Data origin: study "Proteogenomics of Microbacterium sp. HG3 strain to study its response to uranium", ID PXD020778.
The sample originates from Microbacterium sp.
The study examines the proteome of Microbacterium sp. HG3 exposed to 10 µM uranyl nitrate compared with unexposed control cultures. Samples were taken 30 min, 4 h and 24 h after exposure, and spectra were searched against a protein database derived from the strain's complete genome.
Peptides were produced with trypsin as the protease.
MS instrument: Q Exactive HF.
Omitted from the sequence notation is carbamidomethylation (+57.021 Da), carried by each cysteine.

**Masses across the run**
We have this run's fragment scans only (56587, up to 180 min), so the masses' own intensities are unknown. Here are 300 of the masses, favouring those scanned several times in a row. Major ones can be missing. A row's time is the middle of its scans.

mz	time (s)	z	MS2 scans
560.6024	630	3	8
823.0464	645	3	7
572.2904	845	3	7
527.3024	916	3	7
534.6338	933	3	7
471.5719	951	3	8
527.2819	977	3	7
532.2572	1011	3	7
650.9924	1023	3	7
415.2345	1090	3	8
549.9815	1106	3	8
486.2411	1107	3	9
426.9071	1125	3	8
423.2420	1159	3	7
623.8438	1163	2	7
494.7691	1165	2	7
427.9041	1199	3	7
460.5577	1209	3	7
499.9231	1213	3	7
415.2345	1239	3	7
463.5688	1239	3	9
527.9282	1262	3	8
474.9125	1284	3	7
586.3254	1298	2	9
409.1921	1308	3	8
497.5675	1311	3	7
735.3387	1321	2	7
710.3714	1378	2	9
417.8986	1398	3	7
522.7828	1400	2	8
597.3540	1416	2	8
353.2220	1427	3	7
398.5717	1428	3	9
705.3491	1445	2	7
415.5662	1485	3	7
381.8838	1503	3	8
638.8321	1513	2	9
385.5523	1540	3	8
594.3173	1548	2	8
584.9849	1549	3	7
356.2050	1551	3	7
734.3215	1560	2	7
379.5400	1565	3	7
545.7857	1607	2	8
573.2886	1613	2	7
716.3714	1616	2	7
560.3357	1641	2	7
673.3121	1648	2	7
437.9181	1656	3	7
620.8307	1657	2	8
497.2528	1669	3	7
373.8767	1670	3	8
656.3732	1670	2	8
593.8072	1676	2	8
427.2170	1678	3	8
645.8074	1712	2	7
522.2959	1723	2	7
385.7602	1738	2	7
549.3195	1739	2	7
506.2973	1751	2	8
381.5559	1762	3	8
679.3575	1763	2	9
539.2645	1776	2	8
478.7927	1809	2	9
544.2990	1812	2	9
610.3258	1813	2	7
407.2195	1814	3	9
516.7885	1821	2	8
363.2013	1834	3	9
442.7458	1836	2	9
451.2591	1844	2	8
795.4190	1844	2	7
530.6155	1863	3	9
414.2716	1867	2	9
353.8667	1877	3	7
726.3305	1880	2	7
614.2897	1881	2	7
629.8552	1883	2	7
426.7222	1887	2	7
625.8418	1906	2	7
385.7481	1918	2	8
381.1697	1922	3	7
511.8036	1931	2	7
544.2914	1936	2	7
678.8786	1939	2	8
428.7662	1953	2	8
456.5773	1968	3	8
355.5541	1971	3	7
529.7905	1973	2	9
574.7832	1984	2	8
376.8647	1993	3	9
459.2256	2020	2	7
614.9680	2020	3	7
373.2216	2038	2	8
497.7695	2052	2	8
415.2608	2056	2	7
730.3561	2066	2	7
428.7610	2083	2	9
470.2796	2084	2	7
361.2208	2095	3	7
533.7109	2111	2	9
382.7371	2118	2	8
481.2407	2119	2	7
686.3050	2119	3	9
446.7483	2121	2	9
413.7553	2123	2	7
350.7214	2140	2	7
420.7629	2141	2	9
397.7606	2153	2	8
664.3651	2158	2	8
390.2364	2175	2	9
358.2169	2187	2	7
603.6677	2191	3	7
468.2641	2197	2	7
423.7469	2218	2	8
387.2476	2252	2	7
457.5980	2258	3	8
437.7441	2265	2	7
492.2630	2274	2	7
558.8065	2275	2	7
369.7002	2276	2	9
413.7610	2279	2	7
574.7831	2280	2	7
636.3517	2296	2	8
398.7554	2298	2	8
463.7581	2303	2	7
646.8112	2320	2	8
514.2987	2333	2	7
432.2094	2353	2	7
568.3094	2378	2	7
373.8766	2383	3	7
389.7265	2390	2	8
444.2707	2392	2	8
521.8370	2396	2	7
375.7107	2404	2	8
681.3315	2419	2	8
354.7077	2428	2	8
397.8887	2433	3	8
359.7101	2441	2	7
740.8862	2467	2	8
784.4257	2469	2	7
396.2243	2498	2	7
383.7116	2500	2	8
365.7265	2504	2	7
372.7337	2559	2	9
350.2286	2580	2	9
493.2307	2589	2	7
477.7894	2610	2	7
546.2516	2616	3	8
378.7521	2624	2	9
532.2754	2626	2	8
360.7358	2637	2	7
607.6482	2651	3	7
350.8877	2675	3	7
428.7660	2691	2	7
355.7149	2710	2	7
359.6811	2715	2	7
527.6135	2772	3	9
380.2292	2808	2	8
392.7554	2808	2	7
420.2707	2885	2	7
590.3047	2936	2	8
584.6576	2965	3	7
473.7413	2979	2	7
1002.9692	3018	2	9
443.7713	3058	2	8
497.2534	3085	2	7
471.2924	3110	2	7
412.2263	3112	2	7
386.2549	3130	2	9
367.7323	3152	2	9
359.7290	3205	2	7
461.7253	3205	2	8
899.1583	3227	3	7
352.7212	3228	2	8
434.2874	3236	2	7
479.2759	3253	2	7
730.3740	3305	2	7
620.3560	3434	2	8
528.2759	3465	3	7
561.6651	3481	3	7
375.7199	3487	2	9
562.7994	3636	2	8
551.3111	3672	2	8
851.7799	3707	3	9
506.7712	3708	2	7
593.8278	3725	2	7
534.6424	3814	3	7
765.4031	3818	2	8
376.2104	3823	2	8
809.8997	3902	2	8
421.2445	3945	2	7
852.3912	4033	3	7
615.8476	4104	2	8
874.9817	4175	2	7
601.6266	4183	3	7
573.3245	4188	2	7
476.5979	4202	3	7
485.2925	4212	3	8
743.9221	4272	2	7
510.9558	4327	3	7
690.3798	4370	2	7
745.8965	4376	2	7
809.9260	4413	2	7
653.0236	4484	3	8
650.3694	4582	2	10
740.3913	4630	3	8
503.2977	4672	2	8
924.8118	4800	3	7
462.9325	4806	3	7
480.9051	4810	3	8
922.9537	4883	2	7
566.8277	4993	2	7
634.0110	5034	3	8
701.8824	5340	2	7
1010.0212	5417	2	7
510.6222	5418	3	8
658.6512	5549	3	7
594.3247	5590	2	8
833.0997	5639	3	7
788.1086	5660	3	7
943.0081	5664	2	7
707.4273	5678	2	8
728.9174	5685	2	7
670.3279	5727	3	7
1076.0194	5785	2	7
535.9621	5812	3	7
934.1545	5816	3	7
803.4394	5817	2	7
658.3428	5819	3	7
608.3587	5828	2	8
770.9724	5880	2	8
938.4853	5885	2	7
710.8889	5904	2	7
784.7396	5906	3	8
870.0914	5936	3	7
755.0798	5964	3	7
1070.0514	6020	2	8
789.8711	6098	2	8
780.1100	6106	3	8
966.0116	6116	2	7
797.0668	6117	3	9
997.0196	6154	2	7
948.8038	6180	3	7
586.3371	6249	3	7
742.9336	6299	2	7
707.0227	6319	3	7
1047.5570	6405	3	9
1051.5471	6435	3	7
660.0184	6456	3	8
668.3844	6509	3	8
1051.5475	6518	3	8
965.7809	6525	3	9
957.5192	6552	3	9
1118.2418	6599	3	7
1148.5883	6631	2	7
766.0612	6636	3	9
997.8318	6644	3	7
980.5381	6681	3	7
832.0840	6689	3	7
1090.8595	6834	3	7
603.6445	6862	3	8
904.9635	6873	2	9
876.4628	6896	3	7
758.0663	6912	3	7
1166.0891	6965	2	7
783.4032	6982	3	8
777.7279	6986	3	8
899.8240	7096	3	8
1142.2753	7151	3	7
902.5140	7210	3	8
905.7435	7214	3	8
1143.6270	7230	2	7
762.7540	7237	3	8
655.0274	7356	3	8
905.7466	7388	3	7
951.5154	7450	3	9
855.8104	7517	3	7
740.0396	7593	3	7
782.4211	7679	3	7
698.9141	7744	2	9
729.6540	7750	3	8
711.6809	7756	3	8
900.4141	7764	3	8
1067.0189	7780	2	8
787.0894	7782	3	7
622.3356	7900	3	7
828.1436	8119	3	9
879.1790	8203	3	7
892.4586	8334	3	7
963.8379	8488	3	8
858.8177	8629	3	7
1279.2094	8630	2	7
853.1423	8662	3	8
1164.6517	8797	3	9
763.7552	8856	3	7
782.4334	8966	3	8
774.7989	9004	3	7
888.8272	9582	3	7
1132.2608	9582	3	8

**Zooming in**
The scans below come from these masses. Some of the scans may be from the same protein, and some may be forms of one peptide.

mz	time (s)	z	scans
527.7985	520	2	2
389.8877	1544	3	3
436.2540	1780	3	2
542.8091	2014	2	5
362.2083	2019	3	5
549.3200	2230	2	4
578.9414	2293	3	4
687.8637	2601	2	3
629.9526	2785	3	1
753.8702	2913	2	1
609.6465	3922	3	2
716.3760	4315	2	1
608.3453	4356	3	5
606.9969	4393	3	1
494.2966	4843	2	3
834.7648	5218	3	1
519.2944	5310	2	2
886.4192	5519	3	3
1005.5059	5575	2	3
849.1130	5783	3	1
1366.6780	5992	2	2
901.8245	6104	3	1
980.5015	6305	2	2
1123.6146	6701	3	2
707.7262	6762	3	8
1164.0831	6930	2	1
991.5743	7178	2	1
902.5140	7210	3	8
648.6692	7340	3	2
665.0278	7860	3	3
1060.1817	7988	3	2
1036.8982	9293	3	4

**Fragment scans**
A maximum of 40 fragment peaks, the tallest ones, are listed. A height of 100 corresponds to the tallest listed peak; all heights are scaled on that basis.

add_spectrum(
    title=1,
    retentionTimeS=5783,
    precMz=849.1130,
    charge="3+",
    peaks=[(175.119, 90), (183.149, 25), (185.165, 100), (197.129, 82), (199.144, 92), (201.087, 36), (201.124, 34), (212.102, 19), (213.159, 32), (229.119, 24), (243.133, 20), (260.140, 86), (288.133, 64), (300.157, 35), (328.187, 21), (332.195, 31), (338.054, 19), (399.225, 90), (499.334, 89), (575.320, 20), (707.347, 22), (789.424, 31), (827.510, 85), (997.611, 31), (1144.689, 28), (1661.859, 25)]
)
Peak assignments: {"175.119": "y1", "499.334": "y4", "827.510": "y8", "997.611": "y10", "1144.689": "y11", "1661.859": "y16", "199.144": "b2", "328.187": "b3", "399.225": "b4", "197.129": "int(PV)", "201.087": "int(EA)", "201.124": "int(IS)", "229.119": "int(VE)", "300.157": "int(VEA)"}
Leading candidate: VVEAVMAAISDEGEFAVGSAIPVKR, strong, 90%

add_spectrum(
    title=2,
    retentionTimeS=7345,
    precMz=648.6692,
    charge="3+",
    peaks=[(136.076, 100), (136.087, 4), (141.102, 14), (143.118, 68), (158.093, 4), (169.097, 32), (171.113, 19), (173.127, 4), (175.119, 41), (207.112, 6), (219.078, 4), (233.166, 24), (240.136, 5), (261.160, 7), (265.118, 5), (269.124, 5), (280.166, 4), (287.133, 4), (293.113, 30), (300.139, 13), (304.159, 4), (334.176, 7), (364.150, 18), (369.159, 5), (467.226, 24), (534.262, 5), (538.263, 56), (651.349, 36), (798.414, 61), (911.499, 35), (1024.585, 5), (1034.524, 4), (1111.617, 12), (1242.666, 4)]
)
Peak assignments: {"175.119": "y1", "304.159": "y2", "467.226": "y3", "538.263": "y4", "651.349": "y5", "798.414": "y6", "911.499": "y7", "1024.585": "y8", "1111.617": "y9", "1242.666": "y10", "171.113": "b2", "334.176": "b3", "534.262": "b5", "158.093": "y1-NH3", "287.133": "y2-NH3", "143.118": "a2", "141.102": "int(AP-CO)", "169.097": "int(AP)", "219.078": "int(MS)", "233.166": "int(LF-CO)", "240.136": "int(APA)", "261.160": "int(LF)", "265.118": "int(YE-CO)", "293.113": "int(YE)", "300.139": "int(PAM)", "364.150": "int(YEA)", "136.076": "imm(Y)"}
Leading candidate: GIYEAPAMSLLFIAYER, very strong, 98%

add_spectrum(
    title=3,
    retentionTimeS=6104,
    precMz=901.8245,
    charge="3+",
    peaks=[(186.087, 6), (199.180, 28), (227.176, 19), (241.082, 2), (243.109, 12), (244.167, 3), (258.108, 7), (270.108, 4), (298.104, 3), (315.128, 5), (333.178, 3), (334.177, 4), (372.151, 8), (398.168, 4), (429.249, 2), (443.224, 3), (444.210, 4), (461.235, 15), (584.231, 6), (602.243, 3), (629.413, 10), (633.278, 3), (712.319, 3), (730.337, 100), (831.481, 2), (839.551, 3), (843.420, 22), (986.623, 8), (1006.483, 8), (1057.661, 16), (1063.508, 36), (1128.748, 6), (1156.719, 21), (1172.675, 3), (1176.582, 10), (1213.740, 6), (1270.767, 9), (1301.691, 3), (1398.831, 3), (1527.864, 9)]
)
Peak assignments: {"333.178": "y3", "461.235": "y4", "633.278": "y6", "730.337": "y7", "843.420": "y8", "1006.483": "y9", "1063.508": "y10", "1176.582": "y11", "227.176": "b2", "629.413": "b5", "839.551": "b7", "986.623": "b8", "1057.661": "b9", "1156.719": "b10", "1213.740": "b11", "1270.767": "b12", "1398.831": "b13", "1527.864": "b14", "443.224": "y4-H2O", "444.210": "y4-NH3", "712.319": "y7-H2O", "199.180": "a2", "186.087": "int(GQ)", "243.109": "int(GGQ)", "258.108": "int(QE)", "270.108": "int(PGD)", "315.128": "int(GQE)", "334.177": "int(LGY)", "372.151": "int(GGQE)", "398.168": "int(PGDQ)", "429.249": "int(PLFA)", "584.231": "int(PGDQGE)"}
Leading candidate: IIVFRPLFAVGGQELGYLPGDQGEK, very strong, 99%

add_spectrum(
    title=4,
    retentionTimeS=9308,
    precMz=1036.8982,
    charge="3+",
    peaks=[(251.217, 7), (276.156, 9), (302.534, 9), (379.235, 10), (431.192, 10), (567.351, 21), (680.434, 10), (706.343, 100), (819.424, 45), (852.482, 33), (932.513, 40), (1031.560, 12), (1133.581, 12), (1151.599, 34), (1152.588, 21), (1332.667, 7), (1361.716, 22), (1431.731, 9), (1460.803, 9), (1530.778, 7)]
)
Peak assignments: none
Leading candidate: unidentified

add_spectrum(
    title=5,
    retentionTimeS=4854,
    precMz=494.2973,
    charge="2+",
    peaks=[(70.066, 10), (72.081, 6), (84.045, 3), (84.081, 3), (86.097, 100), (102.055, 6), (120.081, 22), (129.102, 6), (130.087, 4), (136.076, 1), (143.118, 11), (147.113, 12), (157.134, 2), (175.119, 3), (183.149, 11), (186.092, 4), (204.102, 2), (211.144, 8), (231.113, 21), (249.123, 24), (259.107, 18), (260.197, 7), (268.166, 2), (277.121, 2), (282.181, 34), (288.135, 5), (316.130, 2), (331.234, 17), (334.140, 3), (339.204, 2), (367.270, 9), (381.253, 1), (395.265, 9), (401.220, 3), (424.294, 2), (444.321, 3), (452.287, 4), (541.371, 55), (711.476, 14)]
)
Peak assignments: {"147.113": "y1", "260.197": "y2", "331.234": "y3", "444.321": "y4", "541.371": "y5", "711.476": "y7", "277.121": "b2", "334.140": "b3", "129.102": "y1-H2O", "130.087": "y1-NH3", "259.107": "b2-H2O", "316.130": "b3-H2O", "102.055": "a1", "249.123": "a2", "183.149": "int(LP-CO)", "211.144": "int(LP)", "268.166": "int(GLP)", "282.181": "int(PIA)", "381.253": "int(GLPI)", "395.265": "int(LPIA)", "70.066": "imm(P)", "84.045": "imm(E-H2O)", "84.081": "imm(K-NH3)", "86.097": "imm(L/I)", "120.081": "imm(F)"}
Leading candidate: EFGLPIAIK, very strong, 99%

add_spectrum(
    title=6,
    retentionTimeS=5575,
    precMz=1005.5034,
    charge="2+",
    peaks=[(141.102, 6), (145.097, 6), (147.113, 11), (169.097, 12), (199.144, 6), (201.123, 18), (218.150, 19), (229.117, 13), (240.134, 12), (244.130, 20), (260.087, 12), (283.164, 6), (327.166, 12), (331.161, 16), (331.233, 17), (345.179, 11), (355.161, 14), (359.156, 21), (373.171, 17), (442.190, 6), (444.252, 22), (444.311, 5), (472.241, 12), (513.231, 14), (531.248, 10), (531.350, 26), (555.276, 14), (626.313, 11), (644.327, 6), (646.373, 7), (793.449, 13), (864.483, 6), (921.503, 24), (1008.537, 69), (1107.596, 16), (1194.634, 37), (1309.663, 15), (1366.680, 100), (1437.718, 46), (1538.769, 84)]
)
Peak assignments: {"147.113": "y1", "218.150": "y2", "331.233": "y3", "531.350": "y5", "646.373": "y6", "793.449": "y7", "864.483": "y8", "921.503": "y9", "1008.537": "y10", "1107.596": "y11", "1194.634": "y12", "1309.663": "y13", "1366.680": "y14", "1437.718": "y15", "1538.769": "y16", "229.117": "b2", "373.171": "b4", "472.241": "b5", "644.327": "b7", "355.161": "b4-H2O", "555.276": "b6-H2O", "626.313": "b7-H2O", "201.123": "a2", "345.179": "a4", "244.130": "int(SGV)", "260.087": "int(DSG)", "331.161": "int(SVSG)", "359.156": "int(DSGV)"}
Leading candidate: LDSGVTAGDSVSGAFDSLLAK, very strong, 99%

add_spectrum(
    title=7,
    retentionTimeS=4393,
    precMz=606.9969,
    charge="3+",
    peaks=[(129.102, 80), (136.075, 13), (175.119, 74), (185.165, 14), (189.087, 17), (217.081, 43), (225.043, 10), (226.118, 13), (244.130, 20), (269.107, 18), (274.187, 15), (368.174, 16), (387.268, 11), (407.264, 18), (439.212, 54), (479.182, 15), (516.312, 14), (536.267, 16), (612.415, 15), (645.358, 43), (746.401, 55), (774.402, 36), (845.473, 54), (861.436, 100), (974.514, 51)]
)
Peak assignments: {"175.119": "y1", "274.187": "y2", "387.268": "y3", "516.312": "y4", "645.358": "y5", "774.402": "y6", "861.436": "y7", "974.514": "y8", "269.107": "b2", "368.174": "b3", "439.212": "b4", "536.267": "b5", "746.401": "b7", "845.473": "b8", "189.087": "int(SE-CO)", "217.081": "int(SE)", "407.264": "int(PPLV)"}
Leading candidate: MHVAPPLVISEEELVR, very strong, 99%

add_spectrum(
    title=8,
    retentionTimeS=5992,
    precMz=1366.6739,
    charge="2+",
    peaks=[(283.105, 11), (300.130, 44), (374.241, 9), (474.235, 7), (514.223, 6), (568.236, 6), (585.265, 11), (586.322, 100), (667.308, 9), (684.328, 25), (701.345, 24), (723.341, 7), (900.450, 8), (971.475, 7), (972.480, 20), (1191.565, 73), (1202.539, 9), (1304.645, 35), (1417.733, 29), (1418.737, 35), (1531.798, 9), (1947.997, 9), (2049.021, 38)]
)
Peak assignments: {"374.241": "y3", "586.322": "y5", "701.345": "y6", "900.450": "y8", "971.475": "y9", "1191.565": "y11", "1304.645": "y12", "1417.733": "y13", "300.130": "b3", "514.223": "b5", "585.265": "b6", "684.328": "b7", "283.105": "b3-NH3", "568.236": "b6-NH3", "667.308": "b7-NH3", "972.480": "y9 13C", "1418.737": "y13 13C"}
Leading candidate: NGQVDAVTTDEAILIGYAAQDPDNLK via the M+1 peak, strong, 90%

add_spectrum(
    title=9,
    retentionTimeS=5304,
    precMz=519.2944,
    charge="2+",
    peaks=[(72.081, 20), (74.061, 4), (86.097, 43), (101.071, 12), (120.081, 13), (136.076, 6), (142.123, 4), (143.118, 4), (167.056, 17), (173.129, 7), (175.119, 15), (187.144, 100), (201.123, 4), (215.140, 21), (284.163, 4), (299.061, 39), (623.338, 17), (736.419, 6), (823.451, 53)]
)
Peak assignments: {"175.119": "y1", "623.338": "y5", "736.419": "y6", "823.451": "y7", "215.140": "b2", "284.163": "b3-H2O", "74.061": "a1", "187.144": "a2", "173.129": "int(IS-CO)", "201.123": "int(IS)", "86.097": "imm(L/I)", "120.081": "imm(F)"}
Leading candidate: TISIGMFLR, very strong, 99%

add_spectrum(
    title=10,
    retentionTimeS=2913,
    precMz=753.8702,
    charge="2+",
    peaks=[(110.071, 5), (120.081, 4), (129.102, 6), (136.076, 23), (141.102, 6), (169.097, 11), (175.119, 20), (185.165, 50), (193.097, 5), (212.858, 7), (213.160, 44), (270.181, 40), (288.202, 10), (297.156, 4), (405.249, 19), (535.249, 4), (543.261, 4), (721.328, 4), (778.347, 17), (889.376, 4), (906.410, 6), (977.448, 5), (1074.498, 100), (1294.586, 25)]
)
Peak assignments: {"175.119": "y1", "535.249": "y5", "721.328": "y6", "778.347": "y7", "906.410": "y8", "977.448": "y9", "1074.498": "y10", "1294.586": "y12", "213.160": "b2", "270.181": "b3", "889.376": "y8-NH3", "185.165": "a2", "141.102": "int(PA-CO)", "169.097": "int(PA)", "297.156": "int(PAQ)", "136.076": "imm(Y)"}
Leading candidate: LVGYPAQGWSGSER, very strong, 99%

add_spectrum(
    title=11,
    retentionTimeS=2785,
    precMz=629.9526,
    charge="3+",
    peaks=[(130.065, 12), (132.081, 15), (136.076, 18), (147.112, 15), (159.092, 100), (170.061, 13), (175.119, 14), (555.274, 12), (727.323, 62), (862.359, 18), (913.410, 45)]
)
Peak assignments: {"147.112": "y1", "555.274": "y5", "727.323": "y7", "913.410": "y8", "862.359": "b8", "136.076": "imm(Y)", "159.092": "imm(W)"}
Leading candidate: AM[+15.9949]KEDGVDIWGDGSTYK, strong, 90%

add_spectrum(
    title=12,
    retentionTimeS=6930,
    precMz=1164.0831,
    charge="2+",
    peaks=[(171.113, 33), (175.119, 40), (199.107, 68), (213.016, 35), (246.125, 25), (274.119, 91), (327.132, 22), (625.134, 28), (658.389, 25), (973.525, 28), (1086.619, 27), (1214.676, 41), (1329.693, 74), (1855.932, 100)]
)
Peak assignments: {"175.119": "y1", "658.389": "y5", "973.525": "y8", "1086.619": "y9", "1214.676": "y10", "1329.693": "y11", "1855.932": "y17", "274.119": "b2", "246.125": "a2", "171.113": "int(PT-CO)", "199.107": "int(PT)", "327.132": "int(PDGG)"}
Leading candidate: SWPTPDGGSIDQLSEVIEQIR, strong, 90%

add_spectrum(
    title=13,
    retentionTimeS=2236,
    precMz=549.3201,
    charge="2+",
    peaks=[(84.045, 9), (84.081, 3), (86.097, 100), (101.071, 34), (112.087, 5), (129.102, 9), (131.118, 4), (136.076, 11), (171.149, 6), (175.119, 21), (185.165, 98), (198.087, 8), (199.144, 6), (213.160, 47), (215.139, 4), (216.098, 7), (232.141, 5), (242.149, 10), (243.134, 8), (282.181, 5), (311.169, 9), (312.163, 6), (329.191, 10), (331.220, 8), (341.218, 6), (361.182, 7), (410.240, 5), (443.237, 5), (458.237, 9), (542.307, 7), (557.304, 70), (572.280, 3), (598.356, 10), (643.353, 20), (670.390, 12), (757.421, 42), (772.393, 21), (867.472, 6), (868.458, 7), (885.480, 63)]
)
Peak assignments: {"175.119": "y1", "361.182": "y3", "557.304": "y5", "670.390": "y6", "757.421": "y7", "885.480": "y8", "213.160": "b2", "341.218": "b3", "867.472": "y8-H2O", "868.458": "y8-NH3", "410.240": "b4-H2O", "185.165": "a2", "198.087": "int(QS-H2O)", "216.098": "int(QS)", "242.149": "int(LQ)", "84.045": "imm(E-H2O)", "86.097": "imm(L/I)", "101.071": "imm(Q)", "112.087": "imm(R-NH3)"}
Leading candidate: VLQSLPVGER, very strong, 99%
Likely also present: IVIETVNPGR [z=2] - y2 232.141, y3 329.191, y4 443.237, y5 542.307, y6 643.353, y7 772.393

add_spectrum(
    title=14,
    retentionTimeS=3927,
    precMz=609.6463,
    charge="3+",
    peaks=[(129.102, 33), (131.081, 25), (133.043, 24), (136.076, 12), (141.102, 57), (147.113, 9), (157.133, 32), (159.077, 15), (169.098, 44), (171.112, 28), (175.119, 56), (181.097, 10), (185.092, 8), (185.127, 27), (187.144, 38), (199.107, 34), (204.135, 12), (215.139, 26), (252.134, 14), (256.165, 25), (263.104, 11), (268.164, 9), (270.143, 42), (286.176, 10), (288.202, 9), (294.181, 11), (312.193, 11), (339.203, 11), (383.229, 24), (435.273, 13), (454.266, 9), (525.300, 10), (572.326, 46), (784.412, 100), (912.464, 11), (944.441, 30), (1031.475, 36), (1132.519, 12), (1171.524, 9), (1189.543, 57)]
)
Peak assignments: {"175.119": "y1", "288.202": "y2", "435.273": "y3", "572.326": "y4", "784.412": "y6", "944.441": "y7", "1031.475": "y8", "1132.519": "y9", "1189.543": "y10", "169.098": "b2", "270.143": "b3", "383.229": "b4", "454.266": "b5", "525.300": "b6", "1171.524": "y10-H2O", "252.134": "b3-H2O", "141.102": "a2", "131.081": "int(GT-CO)", "157.133": "int(LA-CO)", "159.077": "int(GT)", "171.112": "int(LG)", "181.097": "int(PT-H2O)", "185.127": "int(LA)", "187.144": "int(TL-CO)", "199.107": "int(PT)", "215.139": "int(TL)", "256.165": "int(LAA)", "268.164": "int(TLA-H2O)", "286.176": "int(TLA)", "294.181": "int(PTL-H2O)", "312.193": "int(PTL)", "133.043": "imm(C(cam))"}
Leading candidate: APTLAALGTSCPDHFLR, very strong, 99%

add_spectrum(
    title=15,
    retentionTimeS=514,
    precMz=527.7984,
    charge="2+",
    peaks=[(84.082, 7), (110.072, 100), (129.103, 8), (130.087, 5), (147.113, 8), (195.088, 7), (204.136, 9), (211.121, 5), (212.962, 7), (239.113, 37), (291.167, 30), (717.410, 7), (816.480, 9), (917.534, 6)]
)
Peak assignments: {"147.113": "y1", "204.136": "y2", "291.167": "y3", "717.410": "y7", "816.480": "y8", "917.534": "y9", "239.113": "b2", "129.103": "y1-H2O", "130.087": "y1-NH3", "211.121": "a2", "84.082": "imm(K-NH3)", "110.072": "imm(H)"}
Leading candidate: HTVVVEVSGK, very strong, 99%

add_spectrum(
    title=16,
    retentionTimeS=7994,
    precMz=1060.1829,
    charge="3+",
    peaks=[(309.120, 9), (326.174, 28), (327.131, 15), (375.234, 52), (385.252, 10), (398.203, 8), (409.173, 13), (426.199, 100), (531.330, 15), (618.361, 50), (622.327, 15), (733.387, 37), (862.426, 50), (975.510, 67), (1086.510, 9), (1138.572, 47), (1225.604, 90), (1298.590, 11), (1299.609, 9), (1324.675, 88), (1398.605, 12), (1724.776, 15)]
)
Peak assignments: {"375.234": "y3", "531.330": "y5", "618.361": "y6", "733.387": "y7", "862.426": "y8", "975.510": "y9", "1138.572": "y10", "1225.604": "y11", "1324.675": "y12", "327.131": "b3", "426.199": "b4", "622.327": "b6", "1398.605": "b13", "309.120": "b3-H2O", "409.173": "b4-NH3", "398.203": "a4"}
Leading candidate: NPDVPVTENDSTELETIVSYIEDSGVTVR, strong, 90%

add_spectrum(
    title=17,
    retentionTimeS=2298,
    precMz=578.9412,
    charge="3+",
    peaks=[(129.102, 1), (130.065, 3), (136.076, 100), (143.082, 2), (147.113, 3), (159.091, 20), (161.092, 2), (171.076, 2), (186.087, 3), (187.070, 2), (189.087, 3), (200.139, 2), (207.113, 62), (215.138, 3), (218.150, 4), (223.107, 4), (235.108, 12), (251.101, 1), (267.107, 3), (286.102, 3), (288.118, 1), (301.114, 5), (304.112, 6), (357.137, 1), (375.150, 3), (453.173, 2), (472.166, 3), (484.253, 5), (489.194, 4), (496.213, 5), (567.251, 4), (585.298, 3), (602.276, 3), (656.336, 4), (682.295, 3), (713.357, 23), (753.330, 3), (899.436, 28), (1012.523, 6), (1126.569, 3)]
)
Peak assignments: {"147.113": "y1", "218.150": "y2", "484.253": "y4", "585.298": "y5", "656.336": "y6", "713.357": "y7", "899.436": "y8", "1012.523": "y9", "1126.569": "y10", "235.108": "b2", "129.102": "y1-H2O", "200.139": "y2-H2O", "207.113": "a2", "161.092": "int(ST-CO)", "171.076": "int(ST-H2O)", "186.087": "int(AN)", "187.070": "int(DA)", "189.087": "int(ST)", "223.107": "int(YS-CO)", "251.101": "int(YS)", "267.107": "int(HE)", "286.102": "int(STD-H2O)", "288.118": "int(TDA)", "301.114": "int(DAN)", "304.112": "int(STD)", "375.150": "int(STDA)", "136.076": "imm(Y)", "159.091": "imm(W)"}
Leading candidate: AYSTDANIWGATHEAK, very strong, 99%

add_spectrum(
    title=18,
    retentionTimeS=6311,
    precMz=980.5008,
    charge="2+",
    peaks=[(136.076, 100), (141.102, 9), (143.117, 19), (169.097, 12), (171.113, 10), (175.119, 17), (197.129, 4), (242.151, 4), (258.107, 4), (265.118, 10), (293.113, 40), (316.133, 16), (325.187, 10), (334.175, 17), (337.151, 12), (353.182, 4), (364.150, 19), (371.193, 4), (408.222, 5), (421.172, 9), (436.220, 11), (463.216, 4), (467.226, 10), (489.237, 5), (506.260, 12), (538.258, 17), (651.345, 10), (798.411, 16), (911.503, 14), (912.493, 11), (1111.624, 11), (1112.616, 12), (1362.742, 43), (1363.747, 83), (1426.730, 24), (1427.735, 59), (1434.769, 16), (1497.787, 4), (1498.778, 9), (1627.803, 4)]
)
Compared with scan 2, this peptide measures about 16.00 Da heavier. Shared peaks include scan 2's b3, y1, y3, y4, y5, y6, y7 and y9.
Peak assignments: {"175.119": "y1", "467.226": "y3", "538.258": "y4", "651.345": "y5", "798.411": "y6", "911.503": "y7", "1111.624": "y9", "1426.730": "y12", "1497.787": "y13", "171.113": "b2", "334.175": "b3", "463.216": "b4", "1362.742": "y12-CH4SO", "143.117": "a2", "316.133": "int(PAM[+15.9949])", "364.150": "int(YEA)", "136.076": "imm(Y)"}
Leading candidate: GIYEAPAM[+15.9949]SLLFIAYER, very strong, 99%

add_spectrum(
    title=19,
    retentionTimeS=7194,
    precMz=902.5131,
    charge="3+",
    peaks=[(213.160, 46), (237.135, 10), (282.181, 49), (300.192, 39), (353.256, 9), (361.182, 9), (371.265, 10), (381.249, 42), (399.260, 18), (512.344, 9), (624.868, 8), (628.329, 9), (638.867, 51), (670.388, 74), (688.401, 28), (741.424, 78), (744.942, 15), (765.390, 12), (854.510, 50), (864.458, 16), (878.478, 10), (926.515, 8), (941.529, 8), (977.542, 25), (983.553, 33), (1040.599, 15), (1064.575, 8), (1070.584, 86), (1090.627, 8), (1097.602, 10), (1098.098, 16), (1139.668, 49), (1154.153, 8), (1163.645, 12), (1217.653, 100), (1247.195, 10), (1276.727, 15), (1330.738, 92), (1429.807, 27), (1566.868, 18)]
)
Peak assignments: {"361.182": "y3", "670.388": "y6", "741.424": "y7", "854.510": "y8", "983.553": "y9", "1070.584": "y10", "1217.653": "y11", "1330.738": "y12", "1429.807": "y13", "1566.868": "y14", "1097.602": "y20(2+)", "1247.195": "y23(2+)", "213.160": "b2", "300.192": "b3", "399.260": "b4", "512.344": "b5", "941.529": "b9", "1040.599": "b10", "1139.668": "b11", "1276.727": "b12", "638.867": "b12(2+)", "688.401": "b13(2+)", "744.942": "b14(2+)", "926.515": "b17(2+)", "282.181": "b3-H2O", "381.249": "b4-H2O", "371.265": "a4", "237.135": "int(VH)", "1098.098": "y20(2+) 13C"}
Leading candidate: VLSVIGDKEVVHVLFSEIAPLVADR, very strong, 99%

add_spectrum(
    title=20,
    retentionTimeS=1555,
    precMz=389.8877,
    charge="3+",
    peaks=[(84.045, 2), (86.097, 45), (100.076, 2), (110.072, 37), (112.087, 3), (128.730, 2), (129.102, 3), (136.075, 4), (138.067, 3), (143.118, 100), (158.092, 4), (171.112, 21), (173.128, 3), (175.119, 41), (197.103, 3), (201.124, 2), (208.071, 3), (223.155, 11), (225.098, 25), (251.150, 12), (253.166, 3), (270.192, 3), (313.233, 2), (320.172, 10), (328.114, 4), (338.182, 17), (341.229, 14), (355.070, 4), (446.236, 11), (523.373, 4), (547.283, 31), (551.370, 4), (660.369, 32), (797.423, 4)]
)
Peak assignments: {"175.119": "y1", "446.236": "y4", "547.283": "y5", "660.369": "y6", "797.423": "y7", "171.112": "b2", "158.092": "y1-NH3", "143.118": "a2", "173.128": "int(IS-CO)", "197.103": "int(SH-CO)", "201.124": "int(IS)", "223.155": "int(HL-CO)", "225.098": "int(SH)", "251.150": "int(HL)", "320.172": "int(ISH-H2O)", "338.182": "int(ISH)", "86.097": "imm(L/I)", "110.072": "imm(H)", "112.087": "imm(R-NH3)"}
Leading candidate: AVISHLTGVDR, very strong, 99%

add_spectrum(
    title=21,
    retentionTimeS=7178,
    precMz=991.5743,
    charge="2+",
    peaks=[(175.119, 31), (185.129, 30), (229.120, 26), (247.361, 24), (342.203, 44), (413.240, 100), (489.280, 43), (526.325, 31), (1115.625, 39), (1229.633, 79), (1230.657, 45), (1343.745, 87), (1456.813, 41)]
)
Peak assignments: {"175.119": "y1", "489.280": "y5", "185.129": "b2", "413.240": "b4", "526.325": "b5", "229.120": "int(ID)", "342.203": "int(IDL)"}
Leading candidate: IAIDLLLDQEVGIVSLGGR via the M+1 peak, strong, 90%

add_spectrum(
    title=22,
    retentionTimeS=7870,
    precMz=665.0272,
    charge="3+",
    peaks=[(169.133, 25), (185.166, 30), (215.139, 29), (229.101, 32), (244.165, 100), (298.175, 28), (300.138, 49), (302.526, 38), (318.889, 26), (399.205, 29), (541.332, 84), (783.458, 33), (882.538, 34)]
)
Peak assignments: {"244.165": "y2", "541.332": "y5", "783.458": "y7", "882.538": "y8", "229.101": "int(PM)", "298.175": "int(PVT)", "300.138": "int(APM)", "399.205": "int(PMAV)"}
Leading candidate: GDNAPMAVIELVLEPVTPK, weak, 60%

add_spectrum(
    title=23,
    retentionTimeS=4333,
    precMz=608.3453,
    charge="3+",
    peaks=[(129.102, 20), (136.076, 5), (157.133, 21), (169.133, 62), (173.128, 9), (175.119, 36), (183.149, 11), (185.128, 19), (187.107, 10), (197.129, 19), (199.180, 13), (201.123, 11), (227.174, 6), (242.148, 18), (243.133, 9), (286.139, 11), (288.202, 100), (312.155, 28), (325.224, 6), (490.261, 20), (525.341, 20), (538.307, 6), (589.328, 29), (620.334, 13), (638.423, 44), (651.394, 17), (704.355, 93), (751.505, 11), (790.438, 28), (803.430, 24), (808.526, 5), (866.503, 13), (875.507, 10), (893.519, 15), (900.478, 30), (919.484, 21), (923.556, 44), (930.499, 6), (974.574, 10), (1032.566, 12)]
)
Peak assignments: {"175.119": "y1", "288.202": "y2", "490.261": "y4", "589.328": "y5", "704.355": "y6", "803.430": "y7", "900.478": "y8", "325.224": "b3", "525.341": "b5", "638.423": "b6", "751.505": "b7", "808.526": "b8", "923.556": "b9", "790.438": "y15-H2O(2+)", "169.133": "int(PV-CO)", "173.128": "int(VT-CO)", "187.107": "int(VS)", "197.129": "int(PV)", "199.180": "int(LI-CO)", "201.123": "int(VT)", "227.174": "int(LI)", "286.139": "int(IGD)", "312.155": "int(DPV)"}
Leading candidate: KPVTVLIGDPVDVSDLR, very strong, 99%

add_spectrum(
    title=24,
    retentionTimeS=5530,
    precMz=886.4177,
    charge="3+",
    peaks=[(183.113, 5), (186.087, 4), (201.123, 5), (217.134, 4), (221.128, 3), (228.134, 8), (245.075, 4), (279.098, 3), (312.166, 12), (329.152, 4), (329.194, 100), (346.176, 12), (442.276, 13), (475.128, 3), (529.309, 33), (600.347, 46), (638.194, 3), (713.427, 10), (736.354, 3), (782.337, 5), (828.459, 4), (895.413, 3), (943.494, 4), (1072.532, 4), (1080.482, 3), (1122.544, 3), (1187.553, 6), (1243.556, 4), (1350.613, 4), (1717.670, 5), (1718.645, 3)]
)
Peak assignments: {"329.194": "y3", "442.276": "y4", "529.309": "y5", "600.347": "y6", "713.427": "y7", "828.459": "y8", "943.494": "y9", "1072.532": "y10", "1187.553": "y11", "1350.613": "y12", "228.134": "b3", "1122.544": "b11", "312.166": "y3-NH3", "183.113": "int(SI-H2O)", "186.087": "int(GQ)", "201.123": "int(SI)", "245.075": "int(DE)", "279.098": "int(YD)", "346.176": "int(PFT)", "475.128": "int(DEDD)"}
Leading candidate: GAVPFTYTGDLGQYDEDDIASIPGR, very strong, 99%

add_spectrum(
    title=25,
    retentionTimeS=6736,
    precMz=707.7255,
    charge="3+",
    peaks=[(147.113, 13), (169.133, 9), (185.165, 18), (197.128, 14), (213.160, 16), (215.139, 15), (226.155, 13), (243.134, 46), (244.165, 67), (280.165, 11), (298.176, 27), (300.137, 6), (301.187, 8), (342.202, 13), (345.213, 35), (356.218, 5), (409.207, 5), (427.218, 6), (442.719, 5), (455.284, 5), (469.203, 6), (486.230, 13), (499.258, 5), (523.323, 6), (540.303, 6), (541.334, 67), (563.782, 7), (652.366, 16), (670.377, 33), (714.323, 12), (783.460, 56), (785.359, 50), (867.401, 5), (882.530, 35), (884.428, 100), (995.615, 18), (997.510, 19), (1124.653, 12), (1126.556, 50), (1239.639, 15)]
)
Peak assignments: {"147.113": "y1", "244.165": "y2", "345.213": "y3", "541.334": "y5", "670.377": "y6", "783.460": "y7", "882.530": "y8", "995.615": "y9", "1124.653": "y10", "486.230": "b5", "714.323": "b7", "785.359": "b8", "884.428": "b9", "442.719": "b9(2+)", "997.510": "b10", "499.258": "b10(2+)", "1126.556": "b11", "563.782": "b11(2+)", "1239.639": "b12", "226.155": "y2-H2O", "523.323": "y5-H2O", "652.366": "y6-H2O", "469.203": "b5-NH3", "867.401": "b9-NH3", "169.133": "int(PV-CO)", "185.165": "int(VI-CO)", "197.128": "int(PV)", "213.160": "int(VI)", "215.139": "int(IE-CO)", "243.134": "int(IE)", "280.165": "int(PVT-H2O)", "298.176": "int(PVT)", "300.137": "int(APM)", "342.202": "int(VIE)", "356.218": "int(IEL)", "427.218": "int(EPVT)", "455.284": "int(VIEL)"}
Leading candidate: KGDNAPMAVIELVLEPVTPK, very strong, 99%

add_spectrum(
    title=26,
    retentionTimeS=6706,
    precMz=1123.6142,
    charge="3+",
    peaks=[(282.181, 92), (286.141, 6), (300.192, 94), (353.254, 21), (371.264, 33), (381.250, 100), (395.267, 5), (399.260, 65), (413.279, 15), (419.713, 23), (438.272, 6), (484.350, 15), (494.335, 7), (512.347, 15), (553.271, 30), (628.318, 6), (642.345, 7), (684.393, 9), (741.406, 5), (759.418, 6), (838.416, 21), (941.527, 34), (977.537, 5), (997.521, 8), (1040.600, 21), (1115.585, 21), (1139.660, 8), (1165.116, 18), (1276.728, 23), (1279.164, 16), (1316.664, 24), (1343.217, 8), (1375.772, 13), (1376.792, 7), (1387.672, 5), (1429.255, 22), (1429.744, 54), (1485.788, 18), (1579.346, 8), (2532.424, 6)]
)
Against scan 19, the neutral mass is about 663.30 Da heavier. The peaks in common include scan 19's b3, b4, b5, b9, b10, b11 and b12. Shifted by that mass, divided by the ion's charge: scan 19's y20(2+) to 1429.255 (y26(2+) here).
Peak assignments: {"553.271": "y5", "838.416": "y7", "419.713": "y7(2+)", "997.521": "y18(2+)", "1115.585": "y20(2+)", "1165.116": "y21(2+)", "1279.164": "y23(2+)", "1343.217": "y24(2+)", "1429.255": "y26(2+)", "1485.788": "y27(2+)", "300.192": "b3", "399.260": "b4", "512.347": "b5", "684.393": "b7", "941.527": "b9", "1040.600": "b10", "1139.660": "b11", "1276.728": "b12", "1316.664": "y12-NH3", "282.181": "b3-H2O", "381.250": "b4-H2O", "494.335": "b5-H2O", "371.264": "a4", "484.350": "a5", "286.141": "int(IGD)", "395.267": "int(IAPL)", "413.279": "int(LSVI)", "1429.744": "y26(2+) 13C"}
Leading candidate: VLSVIGDKEVVHVLFSEIAPLVADREGGYTR, strong, 90%

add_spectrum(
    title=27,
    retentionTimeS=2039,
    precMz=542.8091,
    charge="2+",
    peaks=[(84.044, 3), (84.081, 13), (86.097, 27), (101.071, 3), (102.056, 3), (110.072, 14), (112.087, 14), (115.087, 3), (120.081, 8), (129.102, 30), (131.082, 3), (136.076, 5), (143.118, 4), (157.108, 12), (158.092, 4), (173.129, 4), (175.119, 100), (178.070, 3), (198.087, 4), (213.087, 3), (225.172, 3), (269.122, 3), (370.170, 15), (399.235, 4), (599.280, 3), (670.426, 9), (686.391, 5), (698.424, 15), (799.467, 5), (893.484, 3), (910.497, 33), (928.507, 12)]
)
Peak assignments: {"175.119": "y1", "686.391": "y6", "928.507": "y8", "399.235": "b3", "698.424": "b6", "910.497": "b8", "157.108": "y1-H2O", "158.092": "y1-NH3", "370.170": "y3-NH3", "893.484": "b8-NH3", "670.426": "a6", "213.087": "int(PD)", "84.044": "imm(E-H2O)", "86.097": "imm(L/I)", "102.056": "imm(E)", "112.087": "imm(R-NH3)"}
Leading candidate: RLEVSLPDR, very strong, 98%

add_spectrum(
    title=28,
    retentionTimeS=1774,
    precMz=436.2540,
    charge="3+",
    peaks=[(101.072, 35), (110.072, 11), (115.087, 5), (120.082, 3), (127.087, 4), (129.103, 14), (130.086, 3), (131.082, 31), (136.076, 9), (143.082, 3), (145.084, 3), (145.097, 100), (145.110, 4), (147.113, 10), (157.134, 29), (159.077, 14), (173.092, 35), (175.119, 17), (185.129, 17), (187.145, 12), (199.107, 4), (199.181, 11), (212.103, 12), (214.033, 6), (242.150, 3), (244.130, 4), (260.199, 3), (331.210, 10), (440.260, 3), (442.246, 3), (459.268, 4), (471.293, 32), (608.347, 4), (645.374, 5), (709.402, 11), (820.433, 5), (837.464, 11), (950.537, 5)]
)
Peak assignments: {"147.113": "y1", "260.199": "y2", "471.293": "y4", "608.347": "y5", "709.402": "y6", "837.464": "y7", "950.537": "y8", "173.092": "b2", "244.130": "b3", "129.103": "y1-H2O", "130.086": "y1-NH3", "820.433": "y7-NH3", "145.097": "a2", "115.087": "int(AA-CO)", "143.082": "int(AA)", "157.134": "int(AL-CO)", "185.129": "int(AL)", "212.103": "int(PN)", "242.150": "int(LQ)", "101.072": "imm(Q)", "110.072": "imm(H)"}
Leading candidate: TAALLQTHPNLK, very strong, 99%

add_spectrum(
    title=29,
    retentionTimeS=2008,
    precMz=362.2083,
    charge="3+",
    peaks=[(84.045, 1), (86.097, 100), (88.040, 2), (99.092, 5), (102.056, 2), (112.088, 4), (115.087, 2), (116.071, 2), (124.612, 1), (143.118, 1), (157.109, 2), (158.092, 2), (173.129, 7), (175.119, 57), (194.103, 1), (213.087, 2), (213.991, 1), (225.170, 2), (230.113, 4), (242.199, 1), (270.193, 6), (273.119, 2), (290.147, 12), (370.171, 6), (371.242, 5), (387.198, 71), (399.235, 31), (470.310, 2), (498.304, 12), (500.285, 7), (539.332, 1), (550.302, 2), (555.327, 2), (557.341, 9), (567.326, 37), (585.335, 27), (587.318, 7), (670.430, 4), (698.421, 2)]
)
The same neutral mass as scan 27, at another charge. Recurring here: scan 27's b3, b6 and y1.
Peak assignments: {"175.119": "y1", "290.147": "y2", "387.198": "y3", "194.103": "y3(2+)", "500.285": "y4", "587.318": "y5", "270.193": "b2", "399.235": "b3", "498.304": "b4", "585.335": "b5", "698.421": "b6", "157.109": "y1-H2O", "158.092": "y1-NH3", "273.119": "y2-NH3", "370.171": "y3-NH3", "567.326": "b5-H2O", "242.199": "a2", "371.242": "a3", "470.310": "a4", "557.341": "a5", "213.087": "int(PD)", "84.045": "imm(E-H2O)", "86.097": "imm(L/I)", "88.040": "imm(D)", "102.056": "imm(E)", "112.088": "imm(R-NH3)"}
Leading candidate: RLEVSLPDR, very strong, 99%

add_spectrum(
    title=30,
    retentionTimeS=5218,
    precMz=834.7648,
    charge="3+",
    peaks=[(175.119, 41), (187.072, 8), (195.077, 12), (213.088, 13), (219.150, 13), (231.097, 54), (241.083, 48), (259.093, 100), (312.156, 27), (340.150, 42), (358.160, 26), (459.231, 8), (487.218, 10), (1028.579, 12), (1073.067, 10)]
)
Peak assignments: {"175.119": "y1", "1028.579": "y10", "1073.067": "y21(2+)", "259.093": "b2", "358.160": "b3", "241.083": "b2-H2O", "340.150": "b3-H2O", "487.218": "b4-H2O", "231.097": "a2", "187.072": "int(AD)"}
Leading candidate: EEVFADADLLASGRPSSLALVGER, weak, 60%

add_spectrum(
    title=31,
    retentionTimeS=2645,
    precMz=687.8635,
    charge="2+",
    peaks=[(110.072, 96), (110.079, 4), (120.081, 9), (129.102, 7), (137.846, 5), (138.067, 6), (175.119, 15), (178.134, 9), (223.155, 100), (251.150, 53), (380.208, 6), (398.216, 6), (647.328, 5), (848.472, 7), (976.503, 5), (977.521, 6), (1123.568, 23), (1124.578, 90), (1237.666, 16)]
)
Peak assignments: {"175.119": "y1", "976.503": "y9", "1123.568": "y10", "251.150": "b2", "398.216": "b3", "380.208": "b3-H2O", "223.155": "a2", "110.072": "imm(H)", "120.081": "imm(F)", "1124.578": "y10 13C"}
Leading candidate: HIFESINGSLTR via the M+1 peak, moderate, 80%

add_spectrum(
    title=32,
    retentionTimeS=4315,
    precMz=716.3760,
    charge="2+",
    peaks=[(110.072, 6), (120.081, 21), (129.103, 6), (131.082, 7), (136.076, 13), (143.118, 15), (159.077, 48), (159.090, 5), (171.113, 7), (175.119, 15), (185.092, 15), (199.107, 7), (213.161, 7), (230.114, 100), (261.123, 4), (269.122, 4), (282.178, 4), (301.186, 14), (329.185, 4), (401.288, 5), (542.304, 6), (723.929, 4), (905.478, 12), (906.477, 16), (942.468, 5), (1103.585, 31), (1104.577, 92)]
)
Peak assignments: {"175.119": "y1", "401.288": "y3", "905.478": "y7", "1103.585": "y9", "159.077": "b2", "230.114": "b3", "329.185": "b4", "131.082": "a2", "301.186": "a4", "143.118": "int(AV-CO)", "171.113": "int(AV)", "199.107": "int(PT)", "261.123": "int(PY)", "136.076": "imm(Y)"}
Leading candidate: SAAVPTPYEDLLR, very strong, 99%

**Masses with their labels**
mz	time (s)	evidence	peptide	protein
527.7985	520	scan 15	HTVVVEVSGK	ATP-grasp domain-containing protein (A0ACD4B9M2)
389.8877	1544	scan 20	AVISHLTGVDR	-
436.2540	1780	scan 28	TAALLQTHPNLK	-
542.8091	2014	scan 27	RLEVSLPDR	ATP-grasp domain-containing protein (A0ACD4B9M2)
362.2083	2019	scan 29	RLEVSLPDR	ATP-grasp domain-containing protein (A0ACD4B9M2)
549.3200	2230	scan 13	VLQSLPVGER	argG
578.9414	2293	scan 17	AYSTDANIWGATHEAK	argG
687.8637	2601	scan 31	HIFESINGSLTR via the M+1 peak (uncertain)	Aldo/keto reductase family protein (A0ACD4B5G6), if the peptide is right
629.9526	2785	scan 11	AM[+15.9949]KEDGVDIWGDGSTYK	argG
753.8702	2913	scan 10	LVGYPAQGWSGSER	-
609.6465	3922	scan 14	APTLAALGTSCPDHFLR	-
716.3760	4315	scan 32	SAAVPTPYEDLLR	Thymidylate synthase (A0ACD4B214)
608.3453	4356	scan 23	KPVTVLIGDPVDVSDLR	-
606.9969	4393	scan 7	MHVAPPLVISEEELVR	-
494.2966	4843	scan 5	EFGLPIAIK	ATP-grasp domain-containing protein (A0ACD4B9M2)
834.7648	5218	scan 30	EEVFADADLLASGRPSSLALVGER (uncertain)	-
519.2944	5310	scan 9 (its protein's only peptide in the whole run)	TISIGMFLR	Mrp/NBP35 family ATP-binding protein (A0ACD4B2Y5) (rests on one peptide)
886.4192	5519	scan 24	GAVPFTYTGDLGQYDEDDIASIPGR	argG
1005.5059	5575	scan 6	LDSGVTAGDSVSGAFDSLLAK	a variant or close relative of ATP-grasp domain-containing protein (A0ACD4B9M2)
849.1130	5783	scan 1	VVEAVMAAISDEGEFAVGSAIPVKR	-
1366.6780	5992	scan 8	NGQVDAVTTDEAILIGYAAQDPDNLK via the M+1 peak	-
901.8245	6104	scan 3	IIVFRPLFAVGGQELGYLPGDQGEK	ATP-binding protein (A0A4Y4B527)
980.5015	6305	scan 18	GIYEAPAM[+15.9949]SLLFIAYER	argG
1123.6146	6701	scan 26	VLSVIGDKEVVHVLFSEIAPLVADREGGYTR	rplQ
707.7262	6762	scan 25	KGDNAPMAVIELVLEPVTPK	rplQ
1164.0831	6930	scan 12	SWPTPDGGSIDQLSEVIEQIR	Thymidylate synthase (A0ACD4B214)
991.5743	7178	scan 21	IAIDLLLDQEVGIVSLGGR via the M+1 peak	ATP-binding protein (A0A4Y4B527)
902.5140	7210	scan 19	VLSVIGDKEVVHVLFSEIAPLVADR	rplQ
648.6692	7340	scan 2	GIYEAPAMSLLFIAYER	argG
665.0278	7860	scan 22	GDNAPMAVIELVLEPVTPK (uncertain)	rplQ, if the peptide is right
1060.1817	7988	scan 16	NPDVPVTENDSTELETIVSYIEDSGVTVR	-
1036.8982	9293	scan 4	unknown	-

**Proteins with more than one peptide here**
- Scans 2, 11, 13, 17, 18 and 24: 5 peptides of Argininosuccinate synthase (argG, A0ACD4B6H0, Microbacterium maritypicum). These scans cover residues 4-13, 35-59, 117-133, 190-205 and 290-306 of its 481 residues.
- Scans 3 and 21: 2 peptides of ATP-binding protein (MLI01_18300, A0A4Y4B527, Microbacterium maritypicum). These scans cover residues 258-276 and 302-326 of its 460 residues.
- Scans 5, 6, 15, 27 and 29: 4 peptides of ATP-grasp domain-containing protein (NMQ05_06350, A0ACD4B9M2, Microbacterium maritypicum) or of its close relatives.
- Scans 12 and 32: 2 peptides of Thymidylate synthase (NMQ05_10325, A0ACD4B214, Microbacterium maritypicum). These scans cover residues 2-14 and 105-125 of its 269 residues.
- Scans 19, 25 and 26: 3 peptides of Large ribosomal subunit protein bL17 (rplQ, A0A4Y4B5E9, Microbacterium maritypicum). These scans cover residues 66-96 and 104-123 of its 186 residues. Scan 22 may belong here too.